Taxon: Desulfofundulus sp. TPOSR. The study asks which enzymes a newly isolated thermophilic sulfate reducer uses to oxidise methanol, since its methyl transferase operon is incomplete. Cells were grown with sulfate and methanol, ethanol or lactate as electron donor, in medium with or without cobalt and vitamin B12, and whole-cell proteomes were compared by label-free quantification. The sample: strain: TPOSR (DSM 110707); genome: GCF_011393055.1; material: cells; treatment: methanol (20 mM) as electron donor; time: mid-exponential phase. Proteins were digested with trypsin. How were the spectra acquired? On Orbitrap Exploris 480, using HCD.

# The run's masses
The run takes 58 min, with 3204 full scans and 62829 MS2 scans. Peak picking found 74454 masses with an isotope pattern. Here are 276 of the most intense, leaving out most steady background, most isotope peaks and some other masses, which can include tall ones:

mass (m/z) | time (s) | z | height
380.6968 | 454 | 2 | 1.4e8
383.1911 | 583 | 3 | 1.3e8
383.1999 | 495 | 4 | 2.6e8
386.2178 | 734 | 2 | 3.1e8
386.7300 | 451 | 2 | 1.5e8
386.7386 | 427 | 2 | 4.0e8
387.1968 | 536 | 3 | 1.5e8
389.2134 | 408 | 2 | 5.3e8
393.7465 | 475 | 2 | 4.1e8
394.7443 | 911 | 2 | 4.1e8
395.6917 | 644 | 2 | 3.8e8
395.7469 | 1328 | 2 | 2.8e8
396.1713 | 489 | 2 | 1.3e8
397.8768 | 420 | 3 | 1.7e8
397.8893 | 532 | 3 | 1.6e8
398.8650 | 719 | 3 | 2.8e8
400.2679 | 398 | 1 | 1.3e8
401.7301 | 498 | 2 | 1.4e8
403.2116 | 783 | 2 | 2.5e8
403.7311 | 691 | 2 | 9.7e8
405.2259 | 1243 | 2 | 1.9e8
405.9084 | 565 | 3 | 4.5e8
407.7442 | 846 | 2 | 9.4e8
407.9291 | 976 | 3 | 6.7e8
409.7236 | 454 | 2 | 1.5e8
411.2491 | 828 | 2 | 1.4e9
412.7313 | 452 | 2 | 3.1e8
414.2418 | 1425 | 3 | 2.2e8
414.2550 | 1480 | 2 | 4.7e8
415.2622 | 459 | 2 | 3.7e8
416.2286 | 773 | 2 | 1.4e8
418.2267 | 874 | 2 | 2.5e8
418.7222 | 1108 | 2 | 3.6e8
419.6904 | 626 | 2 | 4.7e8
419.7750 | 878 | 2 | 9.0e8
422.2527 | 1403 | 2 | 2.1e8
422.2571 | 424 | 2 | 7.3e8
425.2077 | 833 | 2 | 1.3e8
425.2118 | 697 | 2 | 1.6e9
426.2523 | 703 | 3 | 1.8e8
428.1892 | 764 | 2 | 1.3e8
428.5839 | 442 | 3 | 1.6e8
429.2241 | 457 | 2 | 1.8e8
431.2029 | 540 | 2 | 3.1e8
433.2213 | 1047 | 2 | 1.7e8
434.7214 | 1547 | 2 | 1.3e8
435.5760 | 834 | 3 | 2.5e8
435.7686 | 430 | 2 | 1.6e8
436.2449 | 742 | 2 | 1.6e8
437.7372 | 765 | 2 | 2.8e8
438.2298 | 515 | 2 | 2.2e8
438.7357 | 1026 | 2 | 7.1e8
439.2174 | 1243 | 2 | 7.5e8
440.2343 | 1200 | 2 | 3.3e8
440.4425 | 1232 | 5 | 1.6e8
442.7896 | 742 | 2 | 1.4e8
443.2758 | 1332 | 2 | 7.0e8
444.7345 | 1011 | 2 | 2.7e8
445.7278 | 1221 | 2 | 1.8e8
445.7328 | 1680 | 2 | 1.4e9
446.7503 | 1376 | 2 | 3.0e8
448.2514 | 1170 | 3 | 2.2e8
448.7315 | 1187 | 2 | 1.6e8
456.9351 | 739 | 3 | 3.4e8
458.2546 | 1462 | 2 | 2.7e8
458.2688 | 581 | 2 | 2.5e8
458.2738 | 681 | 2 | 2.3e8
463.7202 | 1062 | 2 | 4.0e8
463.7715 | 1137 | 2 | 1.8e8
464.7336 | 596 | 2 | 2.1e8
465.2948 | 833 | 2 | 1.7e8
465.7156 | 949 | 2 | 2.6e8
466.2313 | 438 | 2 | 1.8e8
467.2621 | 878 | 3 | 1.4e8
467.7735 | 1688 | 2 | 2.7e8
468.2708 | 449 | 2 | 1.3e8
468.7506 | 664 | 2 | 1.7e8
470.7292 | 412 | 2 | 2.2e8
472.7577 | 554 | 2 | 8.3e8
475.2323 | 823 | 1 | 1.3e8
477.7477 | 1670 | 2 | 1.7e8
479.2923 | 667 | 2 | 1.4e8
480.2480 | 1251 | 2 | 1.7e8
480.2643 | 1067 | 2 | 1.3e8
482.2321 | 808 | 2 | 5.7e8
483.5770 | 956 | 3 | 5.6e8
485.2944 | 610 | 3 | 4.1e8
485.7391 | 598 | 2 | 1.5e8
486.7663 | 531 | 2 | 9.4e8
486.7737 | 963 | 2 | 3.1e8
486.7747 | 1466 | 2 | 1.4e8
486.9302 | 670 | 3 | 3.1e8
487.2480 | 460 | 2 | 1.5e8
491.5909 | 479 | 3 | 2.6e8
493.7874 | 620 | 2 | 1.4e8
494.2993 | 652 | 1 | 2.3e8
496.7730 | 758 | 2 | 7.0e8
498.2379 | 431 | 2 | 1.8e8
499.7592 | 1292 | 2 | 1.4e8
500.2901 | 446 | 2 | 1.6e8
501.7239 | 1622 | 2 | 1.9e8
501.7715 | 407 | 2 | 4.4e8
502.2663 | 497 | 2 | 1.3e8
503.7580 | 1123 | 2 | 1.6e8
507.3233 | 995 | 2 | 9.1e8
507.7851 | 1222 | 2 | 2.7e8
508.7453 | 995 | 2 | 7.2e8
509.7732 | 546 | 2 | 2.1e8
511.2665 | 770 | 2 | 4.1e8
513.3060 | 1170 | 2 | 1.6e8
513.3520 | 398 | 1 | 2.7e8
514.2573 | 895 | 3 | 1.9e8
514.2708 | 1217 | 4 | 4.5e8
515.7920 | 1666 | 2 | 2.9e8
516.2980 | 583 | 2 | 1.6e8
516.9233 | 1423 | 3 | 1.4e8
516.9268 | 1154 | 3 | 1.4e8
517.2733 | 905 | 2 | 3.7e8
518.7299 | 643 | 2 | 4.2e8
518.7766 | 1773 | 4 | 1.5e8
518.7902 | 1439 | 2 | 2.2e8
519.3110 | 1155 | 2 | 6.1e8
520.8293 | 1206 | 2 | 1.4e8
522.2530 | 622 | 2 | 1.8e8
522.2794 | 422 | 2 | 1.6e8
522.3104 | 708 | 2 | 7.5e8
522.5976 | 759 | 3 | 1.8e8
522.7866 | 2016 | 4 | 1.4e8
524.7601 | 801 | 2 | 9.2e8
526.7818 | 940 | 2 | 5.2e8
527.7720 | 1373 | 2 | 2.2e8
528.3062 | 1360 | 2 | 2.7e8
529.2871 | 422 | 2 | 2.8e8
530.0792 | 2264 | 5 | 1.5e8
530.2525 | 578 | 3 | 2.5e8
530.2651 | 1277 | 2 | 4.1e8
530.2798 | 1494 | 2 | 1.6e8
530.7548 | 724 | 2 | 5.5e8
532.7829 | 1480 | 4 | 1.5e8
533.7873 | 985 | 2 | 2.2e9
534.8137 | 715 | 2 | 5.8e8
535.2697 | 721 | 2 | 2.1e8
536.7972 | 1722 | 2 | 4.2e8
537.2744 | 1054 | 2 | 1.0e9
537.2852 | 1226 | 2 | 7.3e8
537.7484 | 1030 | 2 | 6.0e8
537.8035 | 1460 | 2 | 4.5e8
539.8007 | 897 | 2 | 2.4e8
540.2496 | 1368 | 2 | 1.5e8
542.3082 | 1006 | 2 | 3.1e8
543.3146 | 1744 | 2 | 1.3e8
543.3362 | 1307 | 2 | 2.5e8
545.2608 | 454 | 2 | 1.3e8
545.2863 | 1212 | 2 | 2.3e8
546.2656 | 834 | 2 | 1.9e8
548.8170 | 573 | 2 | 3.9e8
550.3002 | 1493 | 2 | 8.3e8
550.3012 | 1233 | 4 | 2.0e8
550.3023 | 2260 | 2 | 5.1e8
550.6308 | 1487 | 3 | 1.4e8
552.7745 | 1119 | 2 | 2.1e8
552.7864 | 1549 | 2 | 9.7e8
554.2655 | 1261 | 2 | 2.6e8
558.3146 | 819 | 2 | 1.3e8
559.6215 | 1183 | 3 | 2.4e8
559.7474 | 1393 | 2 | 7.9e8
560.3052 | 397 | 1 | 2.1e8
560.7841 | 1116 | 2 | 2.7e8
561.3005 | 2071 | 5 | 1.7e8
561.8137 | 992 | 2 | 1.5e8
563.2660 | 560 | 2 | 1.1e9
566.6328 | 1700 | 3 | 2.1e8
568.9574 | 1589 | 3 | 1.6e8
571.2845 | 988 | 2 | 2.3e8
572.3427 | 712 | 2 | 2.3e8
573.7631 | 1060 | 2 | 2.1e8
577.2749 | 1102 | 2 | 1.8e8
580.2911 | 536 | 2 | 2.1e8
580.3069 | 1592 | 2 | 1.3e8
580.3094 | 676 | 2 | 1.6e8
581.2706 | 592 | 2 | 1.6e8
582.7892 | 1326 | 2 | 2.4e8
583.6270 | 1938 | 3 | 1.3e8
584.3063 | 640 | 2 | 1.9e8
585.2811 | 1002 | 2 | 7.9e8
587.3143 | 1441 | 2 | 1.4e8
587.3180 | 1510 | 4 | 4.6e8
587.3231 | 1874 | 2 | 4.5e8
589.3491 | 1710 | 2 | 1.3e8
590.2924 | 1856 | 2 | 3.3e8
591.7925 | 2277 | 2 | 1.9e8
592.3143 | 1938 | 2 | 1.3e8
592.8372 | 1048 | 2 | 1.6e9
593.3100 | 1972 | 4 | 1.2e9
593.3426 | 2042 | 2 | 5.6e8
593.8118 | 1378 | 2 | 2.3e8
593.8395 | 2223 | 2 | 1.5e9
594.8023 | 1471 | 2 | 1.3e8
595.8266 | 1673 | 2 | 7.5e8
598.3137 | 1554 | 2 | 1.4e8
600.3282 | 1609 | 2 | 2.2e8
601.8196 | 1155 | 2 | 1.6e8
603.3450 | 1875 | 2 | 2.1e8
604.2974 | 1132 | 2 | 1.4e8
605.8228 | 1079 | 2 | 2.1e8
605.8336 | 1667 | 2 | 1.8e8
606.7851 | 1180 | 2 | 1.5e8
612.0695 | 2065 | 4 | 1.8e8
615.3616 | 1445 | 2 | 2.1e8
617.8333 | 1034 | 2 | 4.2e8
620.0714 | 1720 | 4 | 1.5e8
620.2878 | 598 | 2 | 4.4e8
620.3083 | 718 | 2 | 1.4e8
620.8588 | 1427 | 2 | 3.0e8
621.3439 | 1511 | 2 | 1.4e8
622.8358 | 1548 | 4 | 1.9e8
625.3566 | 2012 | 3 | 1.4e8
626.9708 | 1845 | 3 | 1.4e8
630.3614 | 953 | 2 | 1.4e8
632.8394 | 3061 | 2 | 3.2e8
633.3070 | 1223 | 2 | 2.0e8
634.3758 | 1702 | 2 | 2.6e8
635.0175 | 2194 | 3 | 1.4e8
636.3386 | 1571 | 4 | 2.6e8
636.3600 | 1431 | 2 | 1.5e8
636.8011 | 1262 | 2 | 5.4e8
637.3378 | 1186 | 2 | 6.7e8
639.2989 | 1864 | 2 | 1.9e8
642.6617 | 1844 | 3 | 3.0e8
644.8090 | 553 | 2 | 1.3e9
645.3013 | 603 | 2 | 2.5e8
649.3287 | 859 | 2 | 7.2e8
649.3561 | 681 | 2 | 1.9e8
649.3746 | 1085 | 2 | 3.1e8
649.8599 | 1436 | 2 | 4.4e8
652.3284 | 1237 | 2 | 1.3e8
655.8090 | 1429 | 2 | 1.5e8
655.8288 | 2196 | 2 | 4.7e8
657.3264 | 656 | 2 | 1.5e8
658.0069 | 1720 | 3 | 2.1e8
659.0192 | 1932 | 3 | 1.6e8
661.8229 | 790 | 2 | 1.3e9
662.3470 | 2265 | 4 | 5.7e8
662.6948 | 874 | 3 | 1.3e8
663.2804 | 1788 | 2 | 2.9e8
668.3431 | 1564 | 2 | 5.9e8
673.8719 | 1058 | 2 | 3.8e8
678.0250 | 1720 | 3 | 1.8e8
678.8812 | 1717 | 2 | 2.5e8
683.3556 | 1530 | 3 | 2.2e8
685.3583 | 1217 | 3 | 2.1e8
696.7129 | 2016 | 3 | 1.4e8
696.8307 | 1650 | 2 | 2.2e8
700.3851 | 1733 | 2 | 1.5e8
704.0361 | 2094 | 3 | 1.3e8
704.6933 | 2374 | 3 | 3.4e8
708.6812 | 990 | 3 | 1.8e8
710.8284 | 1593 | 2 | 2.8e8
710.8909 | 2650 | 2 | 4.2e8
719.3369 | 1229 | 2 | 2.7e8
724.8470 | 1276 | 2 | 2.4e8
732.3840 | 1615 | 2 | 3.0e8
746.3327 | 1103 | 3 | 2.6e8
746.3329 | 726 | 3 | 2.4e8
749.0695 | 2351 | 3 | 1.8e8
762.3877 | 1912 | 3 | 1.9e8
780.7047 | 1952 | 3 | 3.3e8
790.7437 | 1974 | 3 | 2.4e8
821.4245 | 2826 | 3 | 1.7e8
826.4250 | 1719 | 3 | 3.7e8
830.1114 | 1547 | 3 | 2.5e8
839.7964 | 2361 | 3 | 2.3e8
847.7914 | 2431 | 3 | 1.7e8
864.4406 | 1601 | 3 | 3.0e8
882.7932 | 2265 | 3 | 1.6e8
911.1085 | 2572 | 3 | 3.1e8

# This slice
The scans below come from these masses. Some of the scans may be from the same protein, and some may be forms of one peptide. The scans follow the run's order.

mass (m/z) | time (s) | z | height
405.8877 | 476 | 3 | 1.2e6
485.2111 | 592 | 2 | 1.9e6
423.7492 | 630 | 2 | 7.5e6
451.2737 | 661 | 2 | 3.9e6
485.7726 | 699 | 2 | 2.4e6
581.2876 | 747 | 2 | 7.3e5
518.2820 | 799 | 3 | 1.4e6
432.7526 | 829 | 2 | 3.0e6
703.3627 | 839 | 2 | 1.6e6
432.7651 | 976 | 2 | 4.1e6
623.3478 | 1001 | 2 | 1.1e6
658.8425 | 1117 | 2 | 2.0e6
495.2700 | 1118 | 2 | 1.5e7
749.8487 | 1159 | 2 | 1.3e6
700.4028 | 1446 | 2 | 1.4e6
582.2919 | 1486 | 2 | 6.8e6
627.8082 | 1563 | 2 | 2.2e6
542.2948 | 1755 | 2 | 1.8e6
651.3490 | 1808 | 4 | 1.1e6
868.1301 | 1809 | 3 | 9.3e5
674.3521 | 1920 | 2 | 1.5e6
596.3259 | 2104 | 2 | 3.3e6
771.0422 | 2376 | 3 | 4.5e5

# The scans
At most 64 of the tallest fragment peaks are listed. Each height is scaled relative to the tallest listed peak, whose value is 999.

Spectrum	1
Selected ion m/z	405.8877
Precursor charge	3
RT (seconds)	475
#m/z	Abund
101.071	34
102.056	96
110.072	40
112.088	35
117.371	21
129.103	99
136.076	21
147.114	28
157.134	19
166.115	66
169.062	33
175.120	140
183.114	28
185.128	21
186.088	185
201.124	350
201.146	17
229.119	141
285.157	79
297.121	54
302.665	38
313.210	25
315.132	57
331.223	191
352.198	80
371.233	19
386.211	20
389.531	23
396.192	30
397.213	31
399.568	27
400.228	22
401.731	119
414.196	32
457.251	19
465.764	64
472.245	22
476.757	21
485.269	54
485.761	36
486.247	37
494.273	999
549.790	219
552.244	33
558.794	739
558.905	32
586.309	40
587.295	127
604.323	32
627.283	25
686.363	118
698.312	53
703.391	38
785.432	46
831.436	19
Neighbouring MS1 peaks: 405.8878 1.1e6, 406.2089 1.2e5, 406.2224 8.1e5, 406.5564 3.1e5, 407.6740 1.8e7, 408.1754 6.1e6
Fragment matches:
mz,ion
175.12,y1 +R
331.22,y2 +R
166.12,y2^2
604.32,y5 +TGD
302.67,y5^2
703.39,y6 +V
352.20,y6^2
401.73,y7^2 +V
465.76,y8^2 +Q
494.27,y9^2 +G
558.79,y10^2 +E
229.12,b2 +VE
414.20,b4 +GQ
313.21,y2-H2O
486.25,y4-NH3
586.31,y5-H2O
587.30,y5-NH3
686.36,y6-NH3
785.43,y7-NH3
457.25,y8-NH3^2
485.27,y9-H2O^2
485.76,y9-NH3^2
549.79,y10-H2O^2
396.19,b4-H2O
201.12,a2
186.09,GQ internal
285.16,GQV internal
297.12,EGQ-H2O internal
315.13,EGQ internal
101.07,Q immonium
102.06,E immonium
112.09,R-NH3 immonium
First choice: VEGQVVTGDRR [99%]

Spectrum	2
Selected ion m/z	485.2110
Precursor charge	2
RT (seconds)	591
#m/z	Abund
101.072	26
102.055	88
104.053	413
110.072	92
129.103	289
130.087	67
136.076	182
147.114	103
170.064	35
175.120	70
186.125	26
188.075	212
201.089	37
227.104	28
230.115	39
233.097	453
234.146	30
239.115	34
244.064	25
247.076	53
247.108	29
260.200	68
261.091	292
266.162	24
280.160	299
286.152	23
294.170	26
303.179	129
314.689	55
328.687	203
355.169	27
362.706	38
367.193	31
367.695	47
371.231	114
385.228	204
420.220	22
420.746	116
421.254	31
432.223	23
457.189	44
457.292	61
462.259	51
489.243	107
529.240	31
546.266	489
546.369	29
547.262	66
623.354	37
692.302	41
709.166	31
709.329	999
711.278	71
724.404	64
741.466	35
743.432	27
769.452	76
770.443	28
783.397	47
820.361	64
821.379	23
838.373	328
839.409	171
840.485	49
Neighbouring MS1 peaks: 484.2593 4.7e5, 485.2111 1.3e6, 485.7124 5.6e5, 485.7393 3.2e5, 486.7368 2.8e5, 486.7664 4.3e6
Fragment matches:
mz,ion
175.12,y1 +R
303.18,y2 +Q
432.22,y3 +E
489.24,y4 +G
546.27,y5 +G
709.33,y6 +Y
355.17,y6^2
838.37,y7 +E
261.09,b2 +ME
286.15,y2-NH3
529.24,y5-NH3
692.30,y6-NH3
820.36,y7-H2O
233.10,a2
101.07,Q immonium
102.06,E immonium
104.05,M immonium
136.08,Y immonium
First choice: MEYGGEQR [99%]

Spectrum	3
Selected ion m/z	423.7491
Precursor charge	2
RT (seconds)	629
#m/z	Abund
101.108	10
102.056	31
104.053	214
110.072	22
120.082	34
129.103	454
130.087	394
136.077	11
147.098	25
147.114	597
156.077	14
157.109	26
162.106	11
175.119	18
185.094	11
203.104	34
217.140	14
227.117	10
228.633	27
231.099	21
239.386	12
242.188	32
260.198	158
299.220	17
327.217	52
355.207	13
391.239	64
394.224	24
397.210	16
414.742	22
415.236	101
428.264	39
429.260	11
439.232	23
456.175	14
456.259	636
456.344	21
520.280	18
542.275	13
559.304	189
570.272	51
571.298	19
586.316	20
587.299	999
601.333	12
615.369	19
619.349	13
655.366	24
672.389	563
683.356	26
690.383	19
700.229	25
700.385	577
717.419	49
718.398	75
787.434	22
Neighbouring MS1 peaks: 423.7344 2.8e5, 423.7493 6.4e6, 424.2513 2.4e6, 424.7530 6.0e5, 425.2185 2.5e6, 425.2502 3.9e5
Fragment matches:
mz,ion
147.11,y1 +K
260.20,y2 +L
391.24,y3 +M
520.28,y4 +E
619.35,y5 +V
690.38,y6 +A
327.22,b3 +RAV
456.26,b4 +E
228.63,b4^2
587.30,b5 +M
700.39,b6 +L
129.10,y1-H2O
130.09,y1-NH3
242.19,y2-H2O
439.23,b4-NH3
570.27,b5-NH3
683.36,b6-NH3
299.22,a3
428.26,a4
559.30,a5
672.39,a6
414.74,parent-H2O^2
415.24,parent-NH3^2
101.11,K immonium
102.06,E immonium
104.05,M immonium
First choice: RAVEMLK [99%]

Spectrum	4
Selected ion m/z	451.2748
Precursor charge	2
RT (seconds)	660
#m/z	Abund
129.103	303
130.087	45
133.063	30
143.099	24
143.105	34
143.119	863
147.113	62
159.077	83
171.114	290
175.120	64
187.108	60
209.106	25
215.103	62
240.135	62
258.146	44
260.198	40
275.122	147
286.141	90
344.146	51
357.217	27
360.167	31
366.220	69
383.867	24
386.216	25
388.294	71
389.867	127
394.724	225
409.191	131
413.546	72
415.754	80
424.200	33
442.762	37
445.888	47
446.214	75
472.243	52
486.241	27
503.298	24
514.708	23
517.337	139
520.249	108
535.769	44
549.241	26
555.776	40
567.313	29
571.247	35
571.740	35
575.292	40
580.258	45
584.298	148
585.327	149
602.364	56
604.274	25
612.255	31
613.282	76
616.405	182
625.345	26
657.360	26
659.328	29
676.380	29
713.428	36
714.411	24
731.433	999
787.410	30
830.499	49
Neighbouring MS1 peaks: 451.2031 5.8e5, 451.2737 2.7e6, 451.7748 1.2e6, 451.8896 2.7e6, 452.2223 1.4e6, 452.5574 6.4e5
Fragment matches:
mz,ion
147.11,y1 +K
260.20,y2 +I
388.29,y3 +K
517.34,y4 +E
616.41,y5 +V
731.43,y6 +D
366.22,y6^2
830.50,y7 +V
415.75,y7^2
171.11,b2 +AV
286.14,b3 +D
129.10,y1-H2O
130.09,y1-NH3
713.43,y6-H2O
714.41,y6-NH3
357.22,y6-H2O^2
143.12,a2
258.15,a3
442.76,parent-NH3^2
187.11,VD-CO internal
215.10,VD internal
344.15,DVE internal
472.24,DVEK internal
First choice: AVDVEKIK [99%]

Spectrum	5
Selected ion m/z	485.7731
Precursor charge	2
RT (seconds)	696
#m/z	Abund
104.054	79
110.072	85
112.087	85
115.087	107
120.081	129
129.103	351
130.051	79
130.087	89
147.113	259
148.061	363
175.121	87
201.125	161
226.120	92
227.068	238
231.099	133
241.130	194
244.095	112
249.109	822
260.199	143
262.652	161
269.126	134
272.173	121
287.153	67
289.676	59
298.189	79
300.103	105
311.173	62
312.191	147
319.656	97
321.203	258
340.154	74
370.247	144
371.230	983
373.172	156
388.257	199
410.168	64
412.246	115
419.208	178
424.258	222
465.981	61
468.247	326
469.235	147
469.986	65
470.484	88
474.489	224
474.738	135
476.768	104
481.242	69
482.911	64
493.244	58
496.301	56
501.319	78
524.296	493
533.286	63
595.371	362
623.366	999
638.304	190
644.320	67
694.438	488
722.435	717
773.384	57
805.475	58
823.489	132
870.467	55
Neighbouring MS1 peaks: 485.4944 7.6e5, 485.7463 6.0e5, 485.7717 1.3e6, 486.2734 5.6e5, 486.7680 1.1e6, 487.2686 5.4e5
Fragment matches:
mz,ion
148.06,y1 +E
249.11,y2 +T
524.30,b5
262.65,b5^2
623.37,b6 +V
722.44,b7 +V
823.49,b8 +T
412.25,b8^2
130.05,y1-H2O
231.10,y2-H2O
805.48,b8-H2O
496.30,a5
595.37,a6
694.44,a7
476.77,parent-H2O^2
424.26,PQVV internal
112.09,R-NH3 immonium
First choice: ARAPQVVTE [95%]

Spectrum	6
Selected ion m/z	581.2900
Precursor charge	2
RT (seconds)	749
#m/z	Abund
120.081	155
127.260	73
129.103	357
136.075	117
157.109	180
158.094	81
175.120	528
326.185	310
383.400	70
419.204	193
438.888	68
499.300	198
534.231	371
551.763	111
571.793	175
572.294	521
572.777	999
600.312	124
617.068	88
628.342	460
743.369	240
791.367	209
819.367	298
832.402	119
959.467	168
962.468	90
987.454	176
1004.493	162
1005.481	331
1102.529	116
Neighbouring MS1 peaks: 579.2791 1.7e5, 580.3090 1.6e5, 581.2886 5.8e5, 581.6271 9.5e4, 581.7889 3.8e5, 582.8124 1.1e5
Fragment matches:
mz,ion
175.12,y1 +R
499.30,y5
628.34,y6 +E
743.37,y7 +D
419.20,b3 +RFD
534.23,b4 +D
819.37,b7 +EGV
987.45,b9 +PA
157.11,y1-H2O
158.09,y1-NH3
326.19,y3-NH3
791.37,a7
572.78,parent-NH3^2
120.08,F immonium
First choice: RFDDEGVPAR [99%]

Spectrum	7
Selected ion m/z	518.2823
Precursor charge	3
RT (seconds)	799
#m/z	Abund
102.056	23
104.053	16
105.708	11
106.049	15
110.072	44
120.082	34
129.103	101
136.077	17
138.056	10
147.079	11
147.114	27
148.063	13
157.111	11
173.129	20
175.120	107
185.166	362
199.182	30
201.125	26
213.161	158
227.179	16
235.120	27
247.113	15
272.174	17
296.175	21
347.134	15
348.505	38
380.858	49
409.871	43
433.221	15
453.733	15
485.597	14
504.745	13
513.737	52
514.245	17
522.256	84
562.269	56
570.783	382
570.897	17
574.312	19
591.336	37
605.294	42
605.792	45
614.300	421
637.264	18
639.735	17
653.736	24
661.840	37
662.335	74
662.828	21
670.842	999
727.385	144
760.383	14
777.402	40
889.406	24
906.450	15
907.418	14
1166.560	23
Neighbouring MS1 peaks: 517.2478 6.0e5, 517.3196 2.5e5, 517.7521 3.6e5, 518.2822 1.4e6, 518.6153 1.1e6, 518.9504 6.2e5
Fragment matches:
mz,ion
175.12,y1 +R
591.34,y4 +PYR
296.18,y4^2
777.40,y6 +GE
906.45,y7 +E
453.73,y7^2
522.26,y8^2 +H
570.78,y9^2 +P
614.30,y10^2 +S
409.87,y10^3
670.84,y11^2 +I
727.39,y12^2 +I
213.16,b2 +VI
157.11,y1-H2O
574.31,y4-NH3
760.38,y6-NH3
562.27,y9-NH3^2
605.29,y10-H2O^2
605.79,y10-NH3^2
661.84,y11-H2O^2
662.34,y11-NH3^2
185.17,a2
173.13,IS-CO internal
201.13,IS internal
235.12,PH internal
102.06,E immonium
110.07,H immonium
136.08,Y immonium
First choice: VIISPHEGEPYRR [99%]

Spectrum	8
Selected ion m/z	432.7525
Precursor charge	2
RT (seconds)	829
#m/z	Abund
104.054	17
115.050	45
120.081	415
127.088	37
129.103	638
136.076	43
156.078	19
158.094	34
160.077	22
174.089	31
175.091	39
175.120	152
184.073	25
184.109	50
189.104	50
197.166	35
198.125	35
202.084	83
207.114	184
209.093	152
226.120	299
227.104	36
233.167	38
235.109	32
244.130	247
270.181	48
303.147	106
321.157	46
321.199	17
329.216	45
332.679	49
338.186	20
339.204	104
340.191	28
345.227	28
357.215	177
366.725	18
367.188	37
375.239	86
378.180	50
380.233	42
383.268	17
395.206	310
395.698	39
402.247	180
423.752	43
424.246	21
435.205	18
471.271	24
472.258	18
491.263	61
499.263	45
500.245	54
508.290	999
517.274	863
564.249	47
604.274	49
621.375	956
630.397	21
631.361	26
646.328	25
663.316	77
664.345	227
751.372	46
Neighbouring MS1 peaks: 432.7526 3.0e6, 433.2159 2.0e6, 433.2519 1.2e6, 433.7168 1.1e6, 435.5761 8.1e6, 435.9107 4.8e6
Fragment matches:
mz,ion
175.12,y1 +R
338.19,y2 +Y
395.21,y3 +G
508.29,y4 +L
621.38,y5 +I
375.24,y6^2 +K
244.13,b2 +DK
357.22,b3 +I
158.09,y1-NH3
321.16,y2-NH3
378.18,y3-NH3
491.26,y4-NH3
366.73,y6-NH3^2
226.12,b2-H2O
227.10,b2-NH3
339.20,b3-H2O
340.19,b3-NH3
329.22,a3
423.75,parent-H2O^2
136.08,Y immonium
First choice: DKILGYR [99%]

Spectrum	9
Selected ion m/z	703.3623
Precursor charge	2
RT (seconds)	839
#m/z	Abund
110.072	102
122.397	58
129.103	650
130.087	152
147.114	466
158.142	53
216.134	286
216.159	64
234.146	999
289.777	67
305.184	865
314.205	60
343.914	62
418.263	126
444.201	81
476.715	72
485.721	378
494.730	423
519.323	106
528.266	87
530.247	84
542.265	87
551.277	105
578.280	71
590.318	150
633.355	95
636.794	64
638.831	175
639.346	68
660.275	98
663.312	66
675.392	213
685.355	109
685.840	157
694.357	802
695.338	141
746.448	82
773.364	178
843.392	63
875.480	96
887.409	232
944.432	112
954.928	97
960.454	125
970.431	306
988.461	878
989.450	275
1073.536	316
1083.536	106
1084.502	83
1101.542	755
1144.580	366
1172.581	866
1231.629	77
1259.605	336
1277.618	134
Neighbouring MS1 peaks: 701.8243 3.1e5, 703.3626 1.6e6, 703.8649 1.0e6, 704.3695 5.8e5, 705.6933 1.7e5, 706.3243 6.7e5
Fragment matches:
mz,ion
147.11,y1 +K
234.15,y2 +S
305.18,y3 +A
418.26,y4 +I
519.32,y5 +T
633.36,y6 +N
746.45,y7 +I
875.48,y8 +E
638.83,y11^2 +MNR
660.28,b5
773.36,b6 +I
887.41,b7 +N
444.20,b7^2
988.46,b8 +T
494.73,b8^2
1101.54,b9 +I
551.28,b9^2
1172.58,b10 +A
1259.61,b11 +S
129.10,y1-H2O
130.09,y1-NH3
216.13,y2-H2O
970.43,b8-H2O
485.72,b8-H2O^2
1083.54,b9-H2O
1084.50,b9-NH3
542.27,b9-H2O^2
578.28,b10-NH3^2
1144.58,a10
694.36,parent-H2O^2
First choice: EMNREINTIASK [99%]

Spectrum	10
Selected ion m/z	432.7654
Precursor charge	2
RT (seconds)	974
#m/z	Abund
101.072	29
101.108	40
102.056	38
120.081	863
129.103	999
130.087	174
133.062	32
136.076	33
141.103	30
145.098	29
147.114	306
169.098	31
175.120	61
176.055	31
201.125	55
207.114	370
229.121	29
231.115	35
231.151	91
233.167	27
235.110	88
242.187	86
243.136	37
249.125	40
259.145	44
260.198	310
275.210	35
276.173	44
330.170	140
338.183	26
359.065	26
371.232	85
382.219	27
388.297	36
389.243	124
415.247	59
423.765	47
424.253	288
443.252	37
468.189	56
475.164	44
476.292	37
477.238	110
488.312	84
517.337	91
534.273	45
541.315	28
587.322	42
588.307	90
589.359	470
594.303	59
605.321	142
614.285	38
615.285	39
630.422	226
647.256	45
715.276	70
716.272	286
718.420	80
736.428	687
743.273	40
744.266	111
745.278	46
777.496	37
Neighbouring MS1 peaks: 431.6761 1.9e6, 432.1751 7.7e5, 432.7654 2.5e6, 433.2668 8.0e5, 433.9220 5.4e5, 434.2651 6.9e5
Fragment matches:
mz,ion
147.11,y1 +K
260.20,y2 +L
389.24,y3 +E
488.31,y4 +V
589.36,y5 +T
736.43,y6 +F
276.17,b2 +KF
476.29,b4 +TV
718.42,b6 +EL
129.10,y1-H2O
130.09,y1-NH3
242.19,y2-H2O
371.23,y3-H2O
259.15,b2-NH3
587.32,b5-H2O
588.31,b5-NH3
101.11,a1
423.77,parent-H2O^2
424.25,parent-NH3^2
201.13,TV internal
229.12,VE internal
231.12,FT-H2O internal
243.14,EL internal
249.13,FT internal
330.17,TVE internal
443.25,TVEL internal
477.24,FTVE internal
102.06,E immonium
120.08,F immonium
First choice: KFTVELK [99%]

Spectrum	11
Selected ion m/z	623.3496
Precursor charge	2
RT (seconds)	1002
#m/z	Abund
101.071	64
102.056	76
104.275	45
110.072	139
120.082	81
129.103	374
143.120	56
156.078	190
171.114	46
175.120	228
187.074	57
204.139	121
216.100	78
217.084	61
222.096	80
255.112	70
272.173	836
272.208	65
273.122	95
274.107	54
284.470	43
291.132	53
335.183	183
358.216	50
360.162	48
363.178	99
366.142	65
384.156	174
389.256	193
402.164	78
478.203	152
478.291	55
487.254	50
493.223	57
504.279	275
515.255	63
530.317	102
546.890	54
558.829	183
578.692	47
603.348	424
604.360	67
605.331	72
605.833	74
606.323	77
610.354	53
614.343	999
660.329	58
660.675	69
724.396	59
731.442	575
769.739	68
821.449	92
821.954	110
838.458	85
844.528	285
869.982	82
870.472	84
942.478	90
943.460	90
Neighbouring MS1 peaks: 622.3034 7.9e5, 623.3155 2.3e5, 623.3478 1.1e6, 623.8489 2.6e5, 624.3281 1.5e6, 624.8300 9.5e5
Fragment matches:
mz,ion
175.12,y1 +R
389.26,y3 +LT
504.28,y4 +D
603.35,y5 +V
731.44,y6 +K
844.53,y7 +L
530.32,y9^2 +SQ
558.83,y10^2 +G
187.07,b2 +EG
274.11,b3 +S
402.16,b4 +Q
515.26,b5 +L
487.25,y4-NH3
478.29,y8-NH3^2
384.16,b4-H2O
724.40,b7-H2O
102.06,a1
614.34,parent-H2O^2
216.10,SQ internal
255.11,GSQ-H2O internal
273.12,GSQ internal
101.07,Q immonium
First choice: EGSQLKVDLTR [99%]

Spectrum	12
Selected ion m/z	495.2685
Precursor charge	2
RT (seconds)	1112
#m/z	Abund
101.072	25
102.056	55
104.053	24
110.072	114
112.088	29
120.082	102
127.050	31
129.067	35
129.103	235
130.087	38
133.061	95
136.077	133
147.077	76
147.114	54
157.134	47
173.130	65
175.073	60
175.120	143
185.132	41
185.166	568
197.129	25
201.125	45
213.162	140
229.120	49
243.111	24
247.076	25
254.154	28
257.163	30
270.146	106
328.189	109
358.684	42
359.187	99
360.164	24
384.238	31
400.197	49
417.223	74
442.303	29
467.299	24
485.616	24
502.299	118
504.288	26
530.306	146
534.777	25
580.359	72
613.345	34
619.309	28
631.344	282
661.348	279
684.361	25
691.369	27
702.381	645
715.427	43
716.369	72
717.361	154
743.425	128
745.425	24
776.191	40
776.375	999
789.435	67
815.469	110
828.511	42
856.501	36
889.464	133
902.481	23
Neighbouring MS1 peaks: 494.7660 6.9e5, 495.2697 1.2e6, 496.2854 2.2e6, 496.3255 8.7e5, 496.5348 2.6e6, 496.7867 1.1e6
Fragment matches:
mz,ion
175.12,y1 +R
502.30,y4 +EVV
631.34,y5 +E
702.38,y6 +A
815.47,y7 +I
175.07,b2 +SS
257.16,y2-NH3
684.36,y6-H2O
270.15,b3-H2O
147.08,a2
328.19,EVV internal
102.06,E immonium
112.09,R-NH3 immonium
First choice: SSIAEEVVR [99%]

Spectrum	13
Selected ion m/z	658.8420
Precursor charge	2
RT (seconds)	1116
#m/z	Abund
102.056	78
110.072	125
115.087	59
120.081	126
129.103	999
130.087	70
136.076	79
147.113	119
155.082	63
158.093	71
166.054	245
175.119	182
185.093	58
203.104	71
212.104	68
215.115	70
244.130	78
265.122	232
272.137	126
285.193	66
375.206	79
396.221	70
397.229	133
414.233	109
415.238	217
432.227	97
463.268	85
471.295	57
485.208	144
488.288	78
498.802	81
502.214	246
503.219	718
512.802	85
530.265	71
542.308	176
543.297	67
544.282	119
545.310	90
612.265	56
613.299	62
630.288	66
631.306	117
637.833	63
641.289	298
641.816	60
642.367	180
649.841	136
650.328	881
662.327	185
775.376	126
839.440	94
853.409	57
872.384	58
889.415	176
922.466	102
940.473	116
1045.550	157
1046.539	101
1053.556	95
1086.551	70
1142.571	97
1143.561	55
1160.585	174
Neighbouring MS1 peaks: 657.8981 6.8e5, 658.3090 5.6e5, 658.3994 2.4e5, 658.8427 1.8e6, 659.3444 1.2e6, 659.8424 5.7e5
Fragment matches:
mz,ion
175.12,y1 +R
542.31,y6
1045.55,y10
1160.59,y11 +D
272.14,b2 +RD
775.38,b6
889.42,b8 +GG
1142.57,b11 +PVG
158.09,y1-NH3
215.12,y2-NH3
1143.56,y11-NH3
872.38,b8-NH3
649.84,parent-H2O^2
650.33,parent-NH3^2
212.10,GGP internal
375.21,FLN internal
102.06,E immonium
120.08,F immonium
First choice: RDFLNEGGPVGR [80%]

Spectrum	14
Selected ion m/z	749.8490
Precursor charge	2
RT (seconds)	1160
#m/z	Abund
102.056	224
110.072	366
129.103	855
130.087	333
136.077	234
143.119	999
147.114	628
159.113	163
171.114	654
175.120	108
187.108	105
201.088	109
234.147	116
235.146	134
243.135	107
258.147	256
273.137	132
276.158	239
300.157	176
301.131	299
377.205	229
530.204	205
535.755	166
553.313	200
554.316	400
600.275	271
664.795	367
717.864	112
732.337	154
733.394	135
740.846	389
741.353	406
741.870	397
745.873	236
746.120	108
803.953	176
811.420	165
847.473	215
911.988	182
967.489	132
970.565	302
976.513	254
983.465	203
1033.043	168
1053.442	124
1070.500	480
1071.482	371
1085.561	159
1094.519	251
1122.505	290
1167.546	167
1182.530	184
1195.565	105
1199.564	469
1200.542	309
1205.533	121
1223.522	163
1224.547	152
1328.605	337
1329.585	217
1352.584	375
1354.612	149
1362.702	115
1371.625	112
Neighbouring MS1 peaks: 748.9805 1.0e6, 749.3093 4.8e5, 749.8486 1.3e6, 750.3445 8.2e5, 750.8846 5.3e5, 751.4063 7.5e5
Fragment matches:
mz,ion
147.11,y1 +K
276.16,y2 +E
377.21,y3 +T
811.42,y6 +RMF
983.47,y8 +GD
1070.50,y9 +S
535.76,y9^2
600.28,y10^2 +E
1328.61,y11 +E
664.80,y11^2
171.11,b2 +GL
300.16,b3 +E
1122.51,b10
1352.58,b12 +TE
129.10,y1-H2O
130.09,y1-NH3
258.15,y2-H2O
1182.53,y10-NH3
1205.53,b11-H2O
143.12,a2
740.85,parent-H2O^2
243.14,LE internal
102.06,E immonium
741.35,parent-H2O^2+i
First choice: GLEESGDRMFTEK [99%]

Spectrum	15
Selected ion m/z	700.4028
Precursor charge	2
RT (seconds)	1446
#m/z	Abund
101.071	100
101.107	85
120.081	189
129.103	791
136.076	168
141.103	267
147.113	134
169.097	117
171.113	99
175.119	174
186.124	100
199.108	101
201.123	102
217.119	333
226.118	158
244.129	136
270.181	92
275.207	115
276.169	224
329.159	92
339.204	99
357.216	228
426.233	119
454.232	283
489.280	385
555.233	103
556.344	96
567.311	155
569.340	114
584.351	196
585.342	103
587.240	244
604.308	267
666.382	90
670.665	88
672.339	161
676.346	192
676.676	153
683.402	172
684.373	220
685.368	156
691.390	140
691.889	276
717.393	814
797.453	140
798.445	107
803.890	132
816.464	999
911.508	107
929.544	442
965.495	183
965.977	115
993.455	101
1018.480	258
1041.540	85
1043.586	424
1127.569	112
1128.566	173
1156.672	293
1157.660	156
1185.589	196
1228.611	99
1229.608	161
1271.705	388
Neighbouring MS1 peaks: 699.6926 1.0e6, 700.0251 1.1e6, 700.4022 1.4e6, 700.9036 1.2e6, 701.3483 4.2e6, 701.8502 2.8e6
Fragment matches:
mz,ion
175.12,y1 +R
489.28,y4 +TNV
604.31,y5 +D
717.39,y6 +L
816.46,y7 +V
929.54,y8 +L
1043.59,y9 +N
1156.67,y10 +L
1271.71,y11 +D
244.13,b2 +KD
357.22,b3 +L
584.35,b5 +NL
683.40,b6 +V
911.51,b8 +LD
798.45,y7-H2O
226.12,b2-H2O
339.20,b3-H2O
454.23,b4-NH3
567.31,b5-NH3
666.38,b6-NH3
101.11,a1
556.34,a5
691.39,parent-H2O^2
691.89,parent-NH3^2
First choice: KDLNLVLDTNVR [99%]

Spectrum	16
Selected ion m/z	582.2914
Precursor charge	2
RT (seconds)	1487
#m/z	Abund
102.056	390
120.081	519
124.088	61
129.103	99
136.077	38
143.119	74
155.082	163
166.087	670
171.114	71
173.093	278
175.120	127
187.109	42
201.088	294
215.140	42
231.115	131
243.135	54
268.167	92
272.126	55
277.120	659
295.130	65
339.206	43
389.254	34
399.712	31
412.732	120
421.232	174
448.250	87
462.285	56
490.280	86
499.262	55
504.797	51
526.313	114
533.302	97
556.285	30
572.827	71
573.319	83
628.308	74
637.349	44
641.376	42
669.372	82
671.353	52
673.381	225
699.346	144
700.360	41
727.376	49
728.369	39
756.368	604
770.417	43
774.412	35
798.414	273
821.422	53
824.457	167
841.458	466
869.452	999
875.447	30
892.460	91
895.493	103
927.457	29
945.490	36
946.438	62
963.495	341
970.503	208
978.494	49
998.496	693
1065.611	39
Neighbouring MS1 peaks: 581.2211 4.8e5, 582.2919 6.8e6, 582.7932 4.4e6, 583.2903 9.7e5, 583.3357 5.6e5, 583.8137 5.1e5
Fragment matches:
mz,ion
166.09,y1 +F
295.13,y2 +E
821.42,y7
892.46,y8 +A
963.50,y9 +A
201.09,b2 +AE
272.13,b3 +A
499.26,b5 +AR
628.31,b6 +E
699.35,b7 +A
756.37,b8 +G
869.45,b9 +L
998.50,b10 +E
277.12,y2-H2O
945.49,y9-H2O
173.09,a2
671.35,a7
728.37,a8
841.46,a9
970.50,a10
143.12,GL-CO internal
171.11,GL internal
215.14,LE-CO internal
243.14,LE internal
102.06,E immonium
120.08,F immonium
First choice: AEAAREAGLEF [99%]

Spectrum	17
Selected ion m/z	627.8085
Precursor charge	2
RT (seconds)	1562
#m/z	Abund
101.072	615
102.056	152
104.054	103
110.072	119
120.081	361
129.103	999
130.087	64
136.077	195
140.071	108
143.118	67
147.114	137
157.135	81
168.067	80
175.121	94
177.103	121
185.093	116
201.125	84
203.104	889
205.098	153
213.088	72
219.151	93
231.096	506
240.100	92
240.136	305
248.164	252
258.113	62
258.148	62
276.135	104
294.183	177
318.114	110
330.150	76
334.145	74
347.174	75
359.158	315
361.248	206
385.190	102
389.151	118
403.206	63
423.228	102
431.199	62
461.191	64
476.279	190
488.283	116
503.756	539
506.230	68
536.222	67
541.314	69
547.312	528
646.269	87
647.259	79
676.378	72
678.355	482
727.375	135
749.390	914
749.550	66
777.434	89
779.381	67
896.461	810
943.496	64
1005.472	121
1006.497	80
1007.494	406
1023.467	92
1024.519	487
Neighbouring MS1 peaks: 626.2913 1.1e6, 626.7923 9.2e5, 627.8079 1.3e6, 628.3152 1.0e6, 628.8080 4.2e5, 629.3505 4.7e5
Fragment matches:
mz,ion
147.11,y1 +K
248.16,y2 +T
361.25,y3 +I
476.28,y4 +D
547.31,y5 +A
678.36,y6 +M
749.39,y7 +A
896.46,y8 +F
1024.52,y9 +Q
231.10,b2 +TE
359.16,b3 +Q
506.23,b4 +F
129.10,y1-H2O
130.09,y1-NH3
1006.50,y9-H2O
1007.49,y9-NH3
503.76,y9-H2O^2
213.09,b2-H2O
203.10,a2
276.14,QF internal
318.11,MAD internal
347.17,QFA internal
389.15,AMAD internal
431.20,MADI internal
101.07,Q immonium
102.06,E immonium
104.05,M immonium
120.08,F immonium
First choice: TEQFAMADITK [99%]

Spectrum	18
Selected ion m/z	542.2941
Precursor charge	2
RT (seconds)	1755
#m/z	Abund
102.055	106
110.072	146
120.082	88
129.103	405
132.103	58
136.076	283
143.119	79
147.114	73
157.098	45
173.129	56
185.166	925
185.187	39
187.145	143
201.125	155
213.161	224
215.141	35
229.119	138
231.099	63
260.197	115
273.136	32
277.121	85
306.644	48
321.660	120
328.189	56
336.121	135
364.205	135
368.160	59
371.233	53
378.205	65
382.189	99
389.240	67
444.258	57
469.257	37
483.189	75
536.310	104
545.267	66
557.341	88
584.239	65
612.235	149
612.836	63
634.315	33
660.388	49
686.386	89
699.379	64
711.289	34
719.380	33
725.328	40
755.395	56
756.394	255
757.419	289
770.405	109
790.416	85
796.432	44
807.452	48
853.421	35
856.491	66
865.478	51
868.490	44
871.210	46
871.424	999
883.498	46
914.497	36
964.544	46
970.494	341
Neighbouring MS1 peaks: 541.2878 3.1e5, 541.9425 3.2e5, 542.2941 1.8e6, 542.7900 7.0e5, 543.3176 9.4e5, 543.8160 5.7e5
Fragment matches:
mz,ion
147.11,y1 +K
260.20,y2 +I
389.24,y3 +E
536.31,y4 +F
699.38,y5 +Y
756.39,y6 +G
871.42,y7 +D
970.49,y8 +V
213.16,b2 +IV
328.19,b3 +D
129.10,y1-H2O
371.23,y3-H2O
853.42,y7-H2O
185.17,a2
277.12,FE internal
336.12,DGY internal
368.16,GYF internal
483.19,DGYF internal
102.06,E immonium
120.08,F immonium
136.08,Y immonium
First choice: IVDGYFEIK [99%]

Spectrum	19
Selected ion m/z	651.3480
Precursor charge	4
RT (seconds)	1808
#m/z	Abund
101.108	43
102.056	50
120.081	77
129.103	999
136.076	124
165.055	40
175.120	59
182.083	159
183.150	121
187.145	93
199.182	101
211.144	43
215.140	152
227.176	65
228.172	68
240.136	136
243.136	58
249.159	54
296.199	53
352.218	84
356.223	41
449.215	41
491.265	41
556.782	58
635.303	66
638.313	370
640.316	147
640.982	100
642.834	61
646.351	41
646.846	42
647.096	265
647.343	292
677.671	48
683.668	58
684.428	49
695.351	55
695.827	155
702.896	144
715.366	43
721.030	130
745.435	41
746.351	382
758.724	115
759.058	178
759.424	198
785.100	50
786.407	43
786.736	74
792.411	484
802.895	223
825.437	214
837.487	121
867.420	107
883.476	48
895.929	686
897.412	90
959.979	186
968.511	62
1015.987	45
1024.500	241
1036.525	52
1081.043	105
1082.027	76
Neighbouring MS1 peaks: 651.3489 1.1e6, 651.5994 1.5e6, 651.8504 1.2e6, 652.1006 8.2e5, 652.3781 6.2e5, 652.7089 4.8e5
Fragment matches:
mz,ion
175.12,y1 +R
352.22,y6^2
491.27,y8^2 +YD
556.78,y9^2 +M
638.31,y10^2 +Y
695.83,y11^2 +D
746.35,y12^2 +T
802.90,y13^2 +L
867.42,y14^2 +E
895.93,y15^2 +G
959.98,y16^2 +K
640.32,y16^3
1024.50,y17^2 +E
1081.04,y18^2 +I
721.03,y18^3
758.72,y19^3 +L
792.41,y20^3 +T
825.44,y21^3 +V
228.17,b2 +KV
684.43,b6
1015.99,y17-NH3^2
211.14,b2-NH3
101.11,a1
646.85,parent-H2O^4
647.10,parent-NH3^4
187.15,TL-CO internal
199.18,LI-CO internal
215.14,TL internal
227.18,LI internal
243.14,IE internal
356.22,LIE internal
102.06,E immonium
136.08,Y immonium
647.34,parent-NH3^4+i
759.06,y19^3+i
First choice: KVTLIEKGELTDYMYDRLTASR [99%]

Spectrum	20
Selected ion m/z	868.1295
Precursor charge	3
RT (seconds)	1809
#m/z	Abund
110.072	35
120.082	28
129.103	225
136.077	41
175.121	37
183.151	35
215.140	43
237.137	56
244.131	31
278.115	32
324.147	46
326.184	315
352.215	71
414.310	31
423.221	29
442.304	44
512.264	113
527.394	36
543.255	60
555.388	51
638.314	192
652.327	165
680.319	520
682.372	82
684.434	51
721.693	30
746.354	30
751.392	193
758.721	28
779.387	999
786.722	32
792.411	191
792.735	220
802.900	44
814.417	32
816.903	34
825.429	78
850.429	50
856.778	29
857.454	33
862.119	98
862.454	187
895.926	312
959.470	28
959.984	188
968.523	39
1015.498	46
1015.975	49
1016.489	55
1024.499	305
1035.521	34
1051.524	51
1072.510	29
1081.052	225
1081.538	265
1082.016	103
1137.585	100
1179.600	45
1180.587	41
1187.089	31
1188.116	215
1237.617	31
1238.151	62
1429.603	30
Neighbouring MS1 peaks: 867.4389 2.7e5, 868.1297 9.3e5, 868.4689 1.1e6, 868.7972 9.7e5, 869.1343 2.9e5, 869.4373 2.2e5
Same neutral mass as scan 19, in a different charge state and at about the same time. Shared peaks include scan 19's y13^2, y15^2, y16^2, y17^2, y18^2, y19^3, y20^3 and y21^3.
Fragment matches:
mz,ion
175.12,y1 +R
352.22,y6^2
638.31,y10^2
746.35,y12^2 +TD
802.90,y13^2 +L
895.93,y15^2 +GE
959.98,y16^2 +K
1024.50,y17^2 +E
1081.05,y18^2 +I
1137.59,y19^2 +L
758.72,y19^3
1188.12,y20^2 +T
792.41,y20^3
1237.62,y21^2 +V
825.43,y21^3
442.30,b4
555.39,b5 +I
684.43,b6 +E
1015.50,y17-H2O^2
1015.98,y17-NH3^2
1072.51,y18-NH3^2
1179.60,y20-NH3^2
414.31,a4
527.39,a5
862.12,parent-H2O^3
862.45,parent-NH3^3
136.08,Y immonium
First choice: KVTLIEKGELTDYMYDRLTASR [99%]

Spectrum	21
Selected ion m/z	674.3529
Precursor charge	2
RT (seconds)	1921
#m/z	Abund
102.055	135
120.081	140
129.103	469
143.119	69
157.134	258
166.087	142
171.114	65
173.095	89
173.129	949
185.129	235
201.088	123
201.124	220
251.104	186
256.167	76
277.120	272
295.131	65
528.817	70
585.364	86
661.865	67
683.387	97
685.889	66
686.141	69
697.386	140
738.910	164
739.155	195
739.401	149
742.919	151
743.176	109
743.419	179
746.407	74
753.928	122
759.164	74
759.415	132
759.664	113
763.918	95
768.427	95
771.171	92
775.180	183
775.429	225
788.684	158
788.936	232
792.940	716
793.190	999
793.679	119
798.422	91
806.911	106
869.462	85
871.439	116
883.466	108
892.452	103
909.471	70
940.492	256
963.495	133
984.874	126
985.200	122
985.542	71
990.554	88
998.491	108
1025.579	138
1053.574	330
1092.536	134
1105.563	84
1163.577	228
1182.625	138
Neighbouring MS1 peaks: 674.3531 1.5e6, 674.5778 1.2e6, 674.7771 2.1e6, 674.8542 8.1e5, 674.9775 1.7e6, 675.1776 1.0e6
Relative to scan 16, this peptide measures about 184.12 Da heavier. Shared peaks include scan 16's y1, y2, y8 and y9. Moved by the same mass: that scan's b5 to 683.39 (b7 here), b7 to 883.47 (b9 here), b8 to 940.49 (b10 here), b9 to 1053.57 (b11 here), b10 to 1182.63 (b12 here).
Fragment matches:
mz,ion
166.09,y1 +F
295.13,y2 +E
892.45,y8
963.50,y9 +A
1092.54,y10 +E
1163.58,y11 +A
185.13,b2 +AL
256.17,b3 +A
683.39,b7
883.47,b9 +EA
940.49,b10 +G
1053.57,b11 +L
1182.63,b12 +E
277.12,y2-H2O
157.13,a2
1025.58,a11
102.06,E immonium
120.08,F immonium
First choice: ALAEAAREAGLEF [99%]

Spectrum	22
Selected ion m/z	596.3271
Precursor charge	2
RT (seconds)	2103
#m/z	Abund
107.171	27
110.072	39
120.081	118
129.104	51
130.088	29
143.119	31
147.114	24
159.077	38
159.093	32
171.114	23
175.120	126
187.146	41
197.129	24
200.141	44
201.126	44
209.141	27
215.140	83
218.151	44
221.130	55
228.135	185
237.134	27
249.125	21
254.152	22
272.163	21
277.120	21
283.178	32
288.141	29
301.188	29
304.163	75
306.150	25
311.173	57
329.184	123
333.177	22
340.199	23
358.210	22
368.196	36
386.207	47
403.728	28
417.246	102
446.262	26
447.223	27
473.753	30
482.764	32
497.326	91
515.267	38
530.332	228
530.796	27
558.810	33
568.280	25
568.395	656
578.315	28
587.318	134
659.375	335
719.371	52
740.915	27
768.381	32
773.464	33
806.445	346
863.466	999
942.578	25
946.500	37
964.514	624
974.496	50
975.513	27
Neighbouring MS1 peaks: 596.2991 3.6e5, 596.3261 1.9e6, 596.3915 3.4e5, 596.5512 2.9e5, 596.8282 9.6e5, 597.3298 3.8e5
Fragment matches:
mz,ion
175.12,y1 +R
304.16,y2 +E
417.25,y3 +L
530.33,y4 +L
659.38,y5 +E
806.45,y6 +F
403.73,y6^2
863.47,y7 +G
964.51,y8 +T
482.76,y8^2
228.14,b3 +GGL
329.18,b4 +T
386.21,b5 +G
946.50,y8-H2O
473.75,y8-H2O^2
558.81,y10-H2O^2
311.17,b4-H2O
368.20,b5-H2O
515.27,b6-H2O
200.14,a3
301.19,a4
358.21,a5
587.32,parent-H2O^2
143.12,GL-CO internal
159.08,TG internal
171.11,GL internal
187.15,LT-CO internal
197.13,LT-H2O internal
215.14,LT internal
249.13,FE-CO internal
254.15,GLT-H2O internal
272.16,GLT internal
277.12,FE internal
447.22,GFEL internal
120.08,F immonium
First choice: GGLTGFELLER [99%]

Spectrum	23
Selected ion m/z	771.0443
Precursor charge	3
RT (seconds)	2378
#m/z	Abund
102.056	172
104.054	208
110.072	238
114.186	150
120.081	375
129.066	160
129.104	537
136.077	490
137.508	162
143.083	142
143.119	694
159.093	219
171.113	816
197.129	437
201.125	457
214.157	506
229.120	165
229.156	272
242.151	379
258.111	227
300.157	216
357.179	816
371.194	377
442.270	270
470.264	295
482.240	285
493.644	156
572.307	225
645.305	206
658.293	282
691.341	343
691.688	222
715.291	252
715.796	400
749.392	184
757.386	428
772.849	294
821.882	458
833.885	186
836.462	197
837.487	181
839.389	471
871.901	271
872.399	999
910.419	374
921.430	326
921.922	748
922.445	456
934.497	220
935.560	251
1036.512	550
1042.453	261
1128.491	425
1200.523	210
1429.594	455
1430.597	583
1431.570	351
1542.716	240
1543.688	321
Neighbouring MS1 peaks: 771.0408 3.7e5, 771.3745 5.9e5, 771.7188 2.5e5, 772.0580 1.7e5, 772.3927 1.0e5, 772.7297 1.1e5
Fragment matches: -
First choice: no reliable match

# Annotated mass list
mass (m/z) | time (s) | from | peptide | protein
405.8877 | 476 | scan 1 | VEGQVVTGDRR | Riboflavin biosynthesis protein (A0A1M6B508)
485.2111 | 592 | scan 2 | MEYGGEQR | Riboflavin biosynthesis protein (A0A1M6B508)
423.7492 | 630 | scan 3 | RAVEMLK | TldD protein (A0A1M6GHM3)
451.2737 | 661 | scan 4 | AVDVEKIK | TldD protein (A0A1M6GHM3)
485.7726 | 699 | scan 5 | ARAPQVVTE | TIGR00255 family protein (A0A1M6BQM2)
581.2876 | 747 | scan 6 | RFDDEGVPAR | TldD protein (A0A1M6GHM3)
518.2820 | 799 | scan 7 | VIISPHEGEPYRR | DNA phosphorothioation-dependent restriction protein DptH (A0A1M6E0T0)
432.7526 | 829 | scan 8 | DKILGYR | DNA phosphorothioation-dependent restriction protein DptH (A0A1M6E0T0)
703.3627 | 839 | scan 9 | EMNREINTIASK | TIGR00255 family protein (A0A1M6BQM2)
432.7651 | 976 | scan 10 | KFTVELK | TIGR00255 family protein (A0A1M6BQM2)
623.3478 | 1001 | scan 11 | EGSQLKVDLTR | TIGR00255 family protein (A0A1M6BQM2)
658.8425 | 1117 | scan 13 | RDFLNEGGPVGR (uncertain) | TIGR00255 family protein (A0A1M6BQM2), if the peptide is right
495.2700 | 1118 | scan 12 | SSIAEEVVR | TIGR00255 family protein (A0A1M6BQM2)
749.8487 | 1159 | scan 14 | GLEESGDRMFTEK | DNA phosphorothioation-dependent restriction protein DptH (A0A1M6E0T0)
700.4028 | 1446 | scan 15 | KDLNLVLDTNVR | DNA phosphorothioation-dependent restriction protein DptH (A0A1M6E0T0)
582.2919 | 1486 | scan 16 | AEAAREAGLEF | rplR
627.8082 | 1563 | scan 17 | TEQFAMADITK | DNA phosphorothioation-dependent restriction protein DptH (A0A1M6E0T0)
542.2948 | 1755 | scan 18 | IVDGYFEIK | DNA phosphorothioation-dependent restriction protein DptH (A0A1M6E0T0)
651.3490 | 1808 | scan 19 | KVTLIEKGELTDYMYDRLTASR | TldD protein (A0A1M6GHM3)
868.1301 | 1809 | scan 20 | KVTLIEKGELTDYMYDRLTASR | TldD protein (A0A1M6GHM3)
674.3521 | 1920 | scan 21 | ALAEAAREAGLEF | rplR
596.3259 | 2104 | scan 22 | GGLTGFELLER | TldD protein (A0A1M6GHM3)
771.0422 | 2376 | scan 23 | unassigned | -

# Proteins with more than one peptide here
- Scans 1 and 2: 2 peptides of Riboflavin biosynthesis protein (SAMN02745219_00311, A0A1M6B508, Desulfofundulus thermosubterraneus). These scans cover residues 190-200 and 306-313 of its 318 residues.
- Scans 3, 4, 6, 19, 20 and 22: 5 peptides of TldD protein (SAMN02745219_01738, A0A1M6GHM3, Desulfofundulus thermosubterraneus). These scans cover residues 133-140, 192-202, 215-221 and 292-323 of its 472 residues.
- Scans 5, 9, 10, 11 and 12: 5 peptides of TIGR00255 family protein (SAMN02745219_00478, A0A1M6BQM2, Desulfofundulus thermosubterraneus). These scans cover residues 19-25, 151-161, 175-183, 217-225 and 253-264 of its 292 residues. Scan 13 may belong here too.
- Scans 7, 8, 14, 15, 17 and 18: 6 peptides of DNA phosphorothioation-dependent restriction protein DptH (SAMN02745219_01086, A0A1M6E0T0, Desulfofundulus thermosubterraneus). These scans cover residues 318-324, 462-474, 672-684, 704-715, 1037-1047 and 1146-1154 of its 1336 residues.
- Scans 16 and 21: 2 peptides of Large ribosomal subunit protein uL18 (rplR, A0A6N7ILS6, Desulfofundulus thermobenzoicus). These scans cover residues 110-122 of its 122 residues.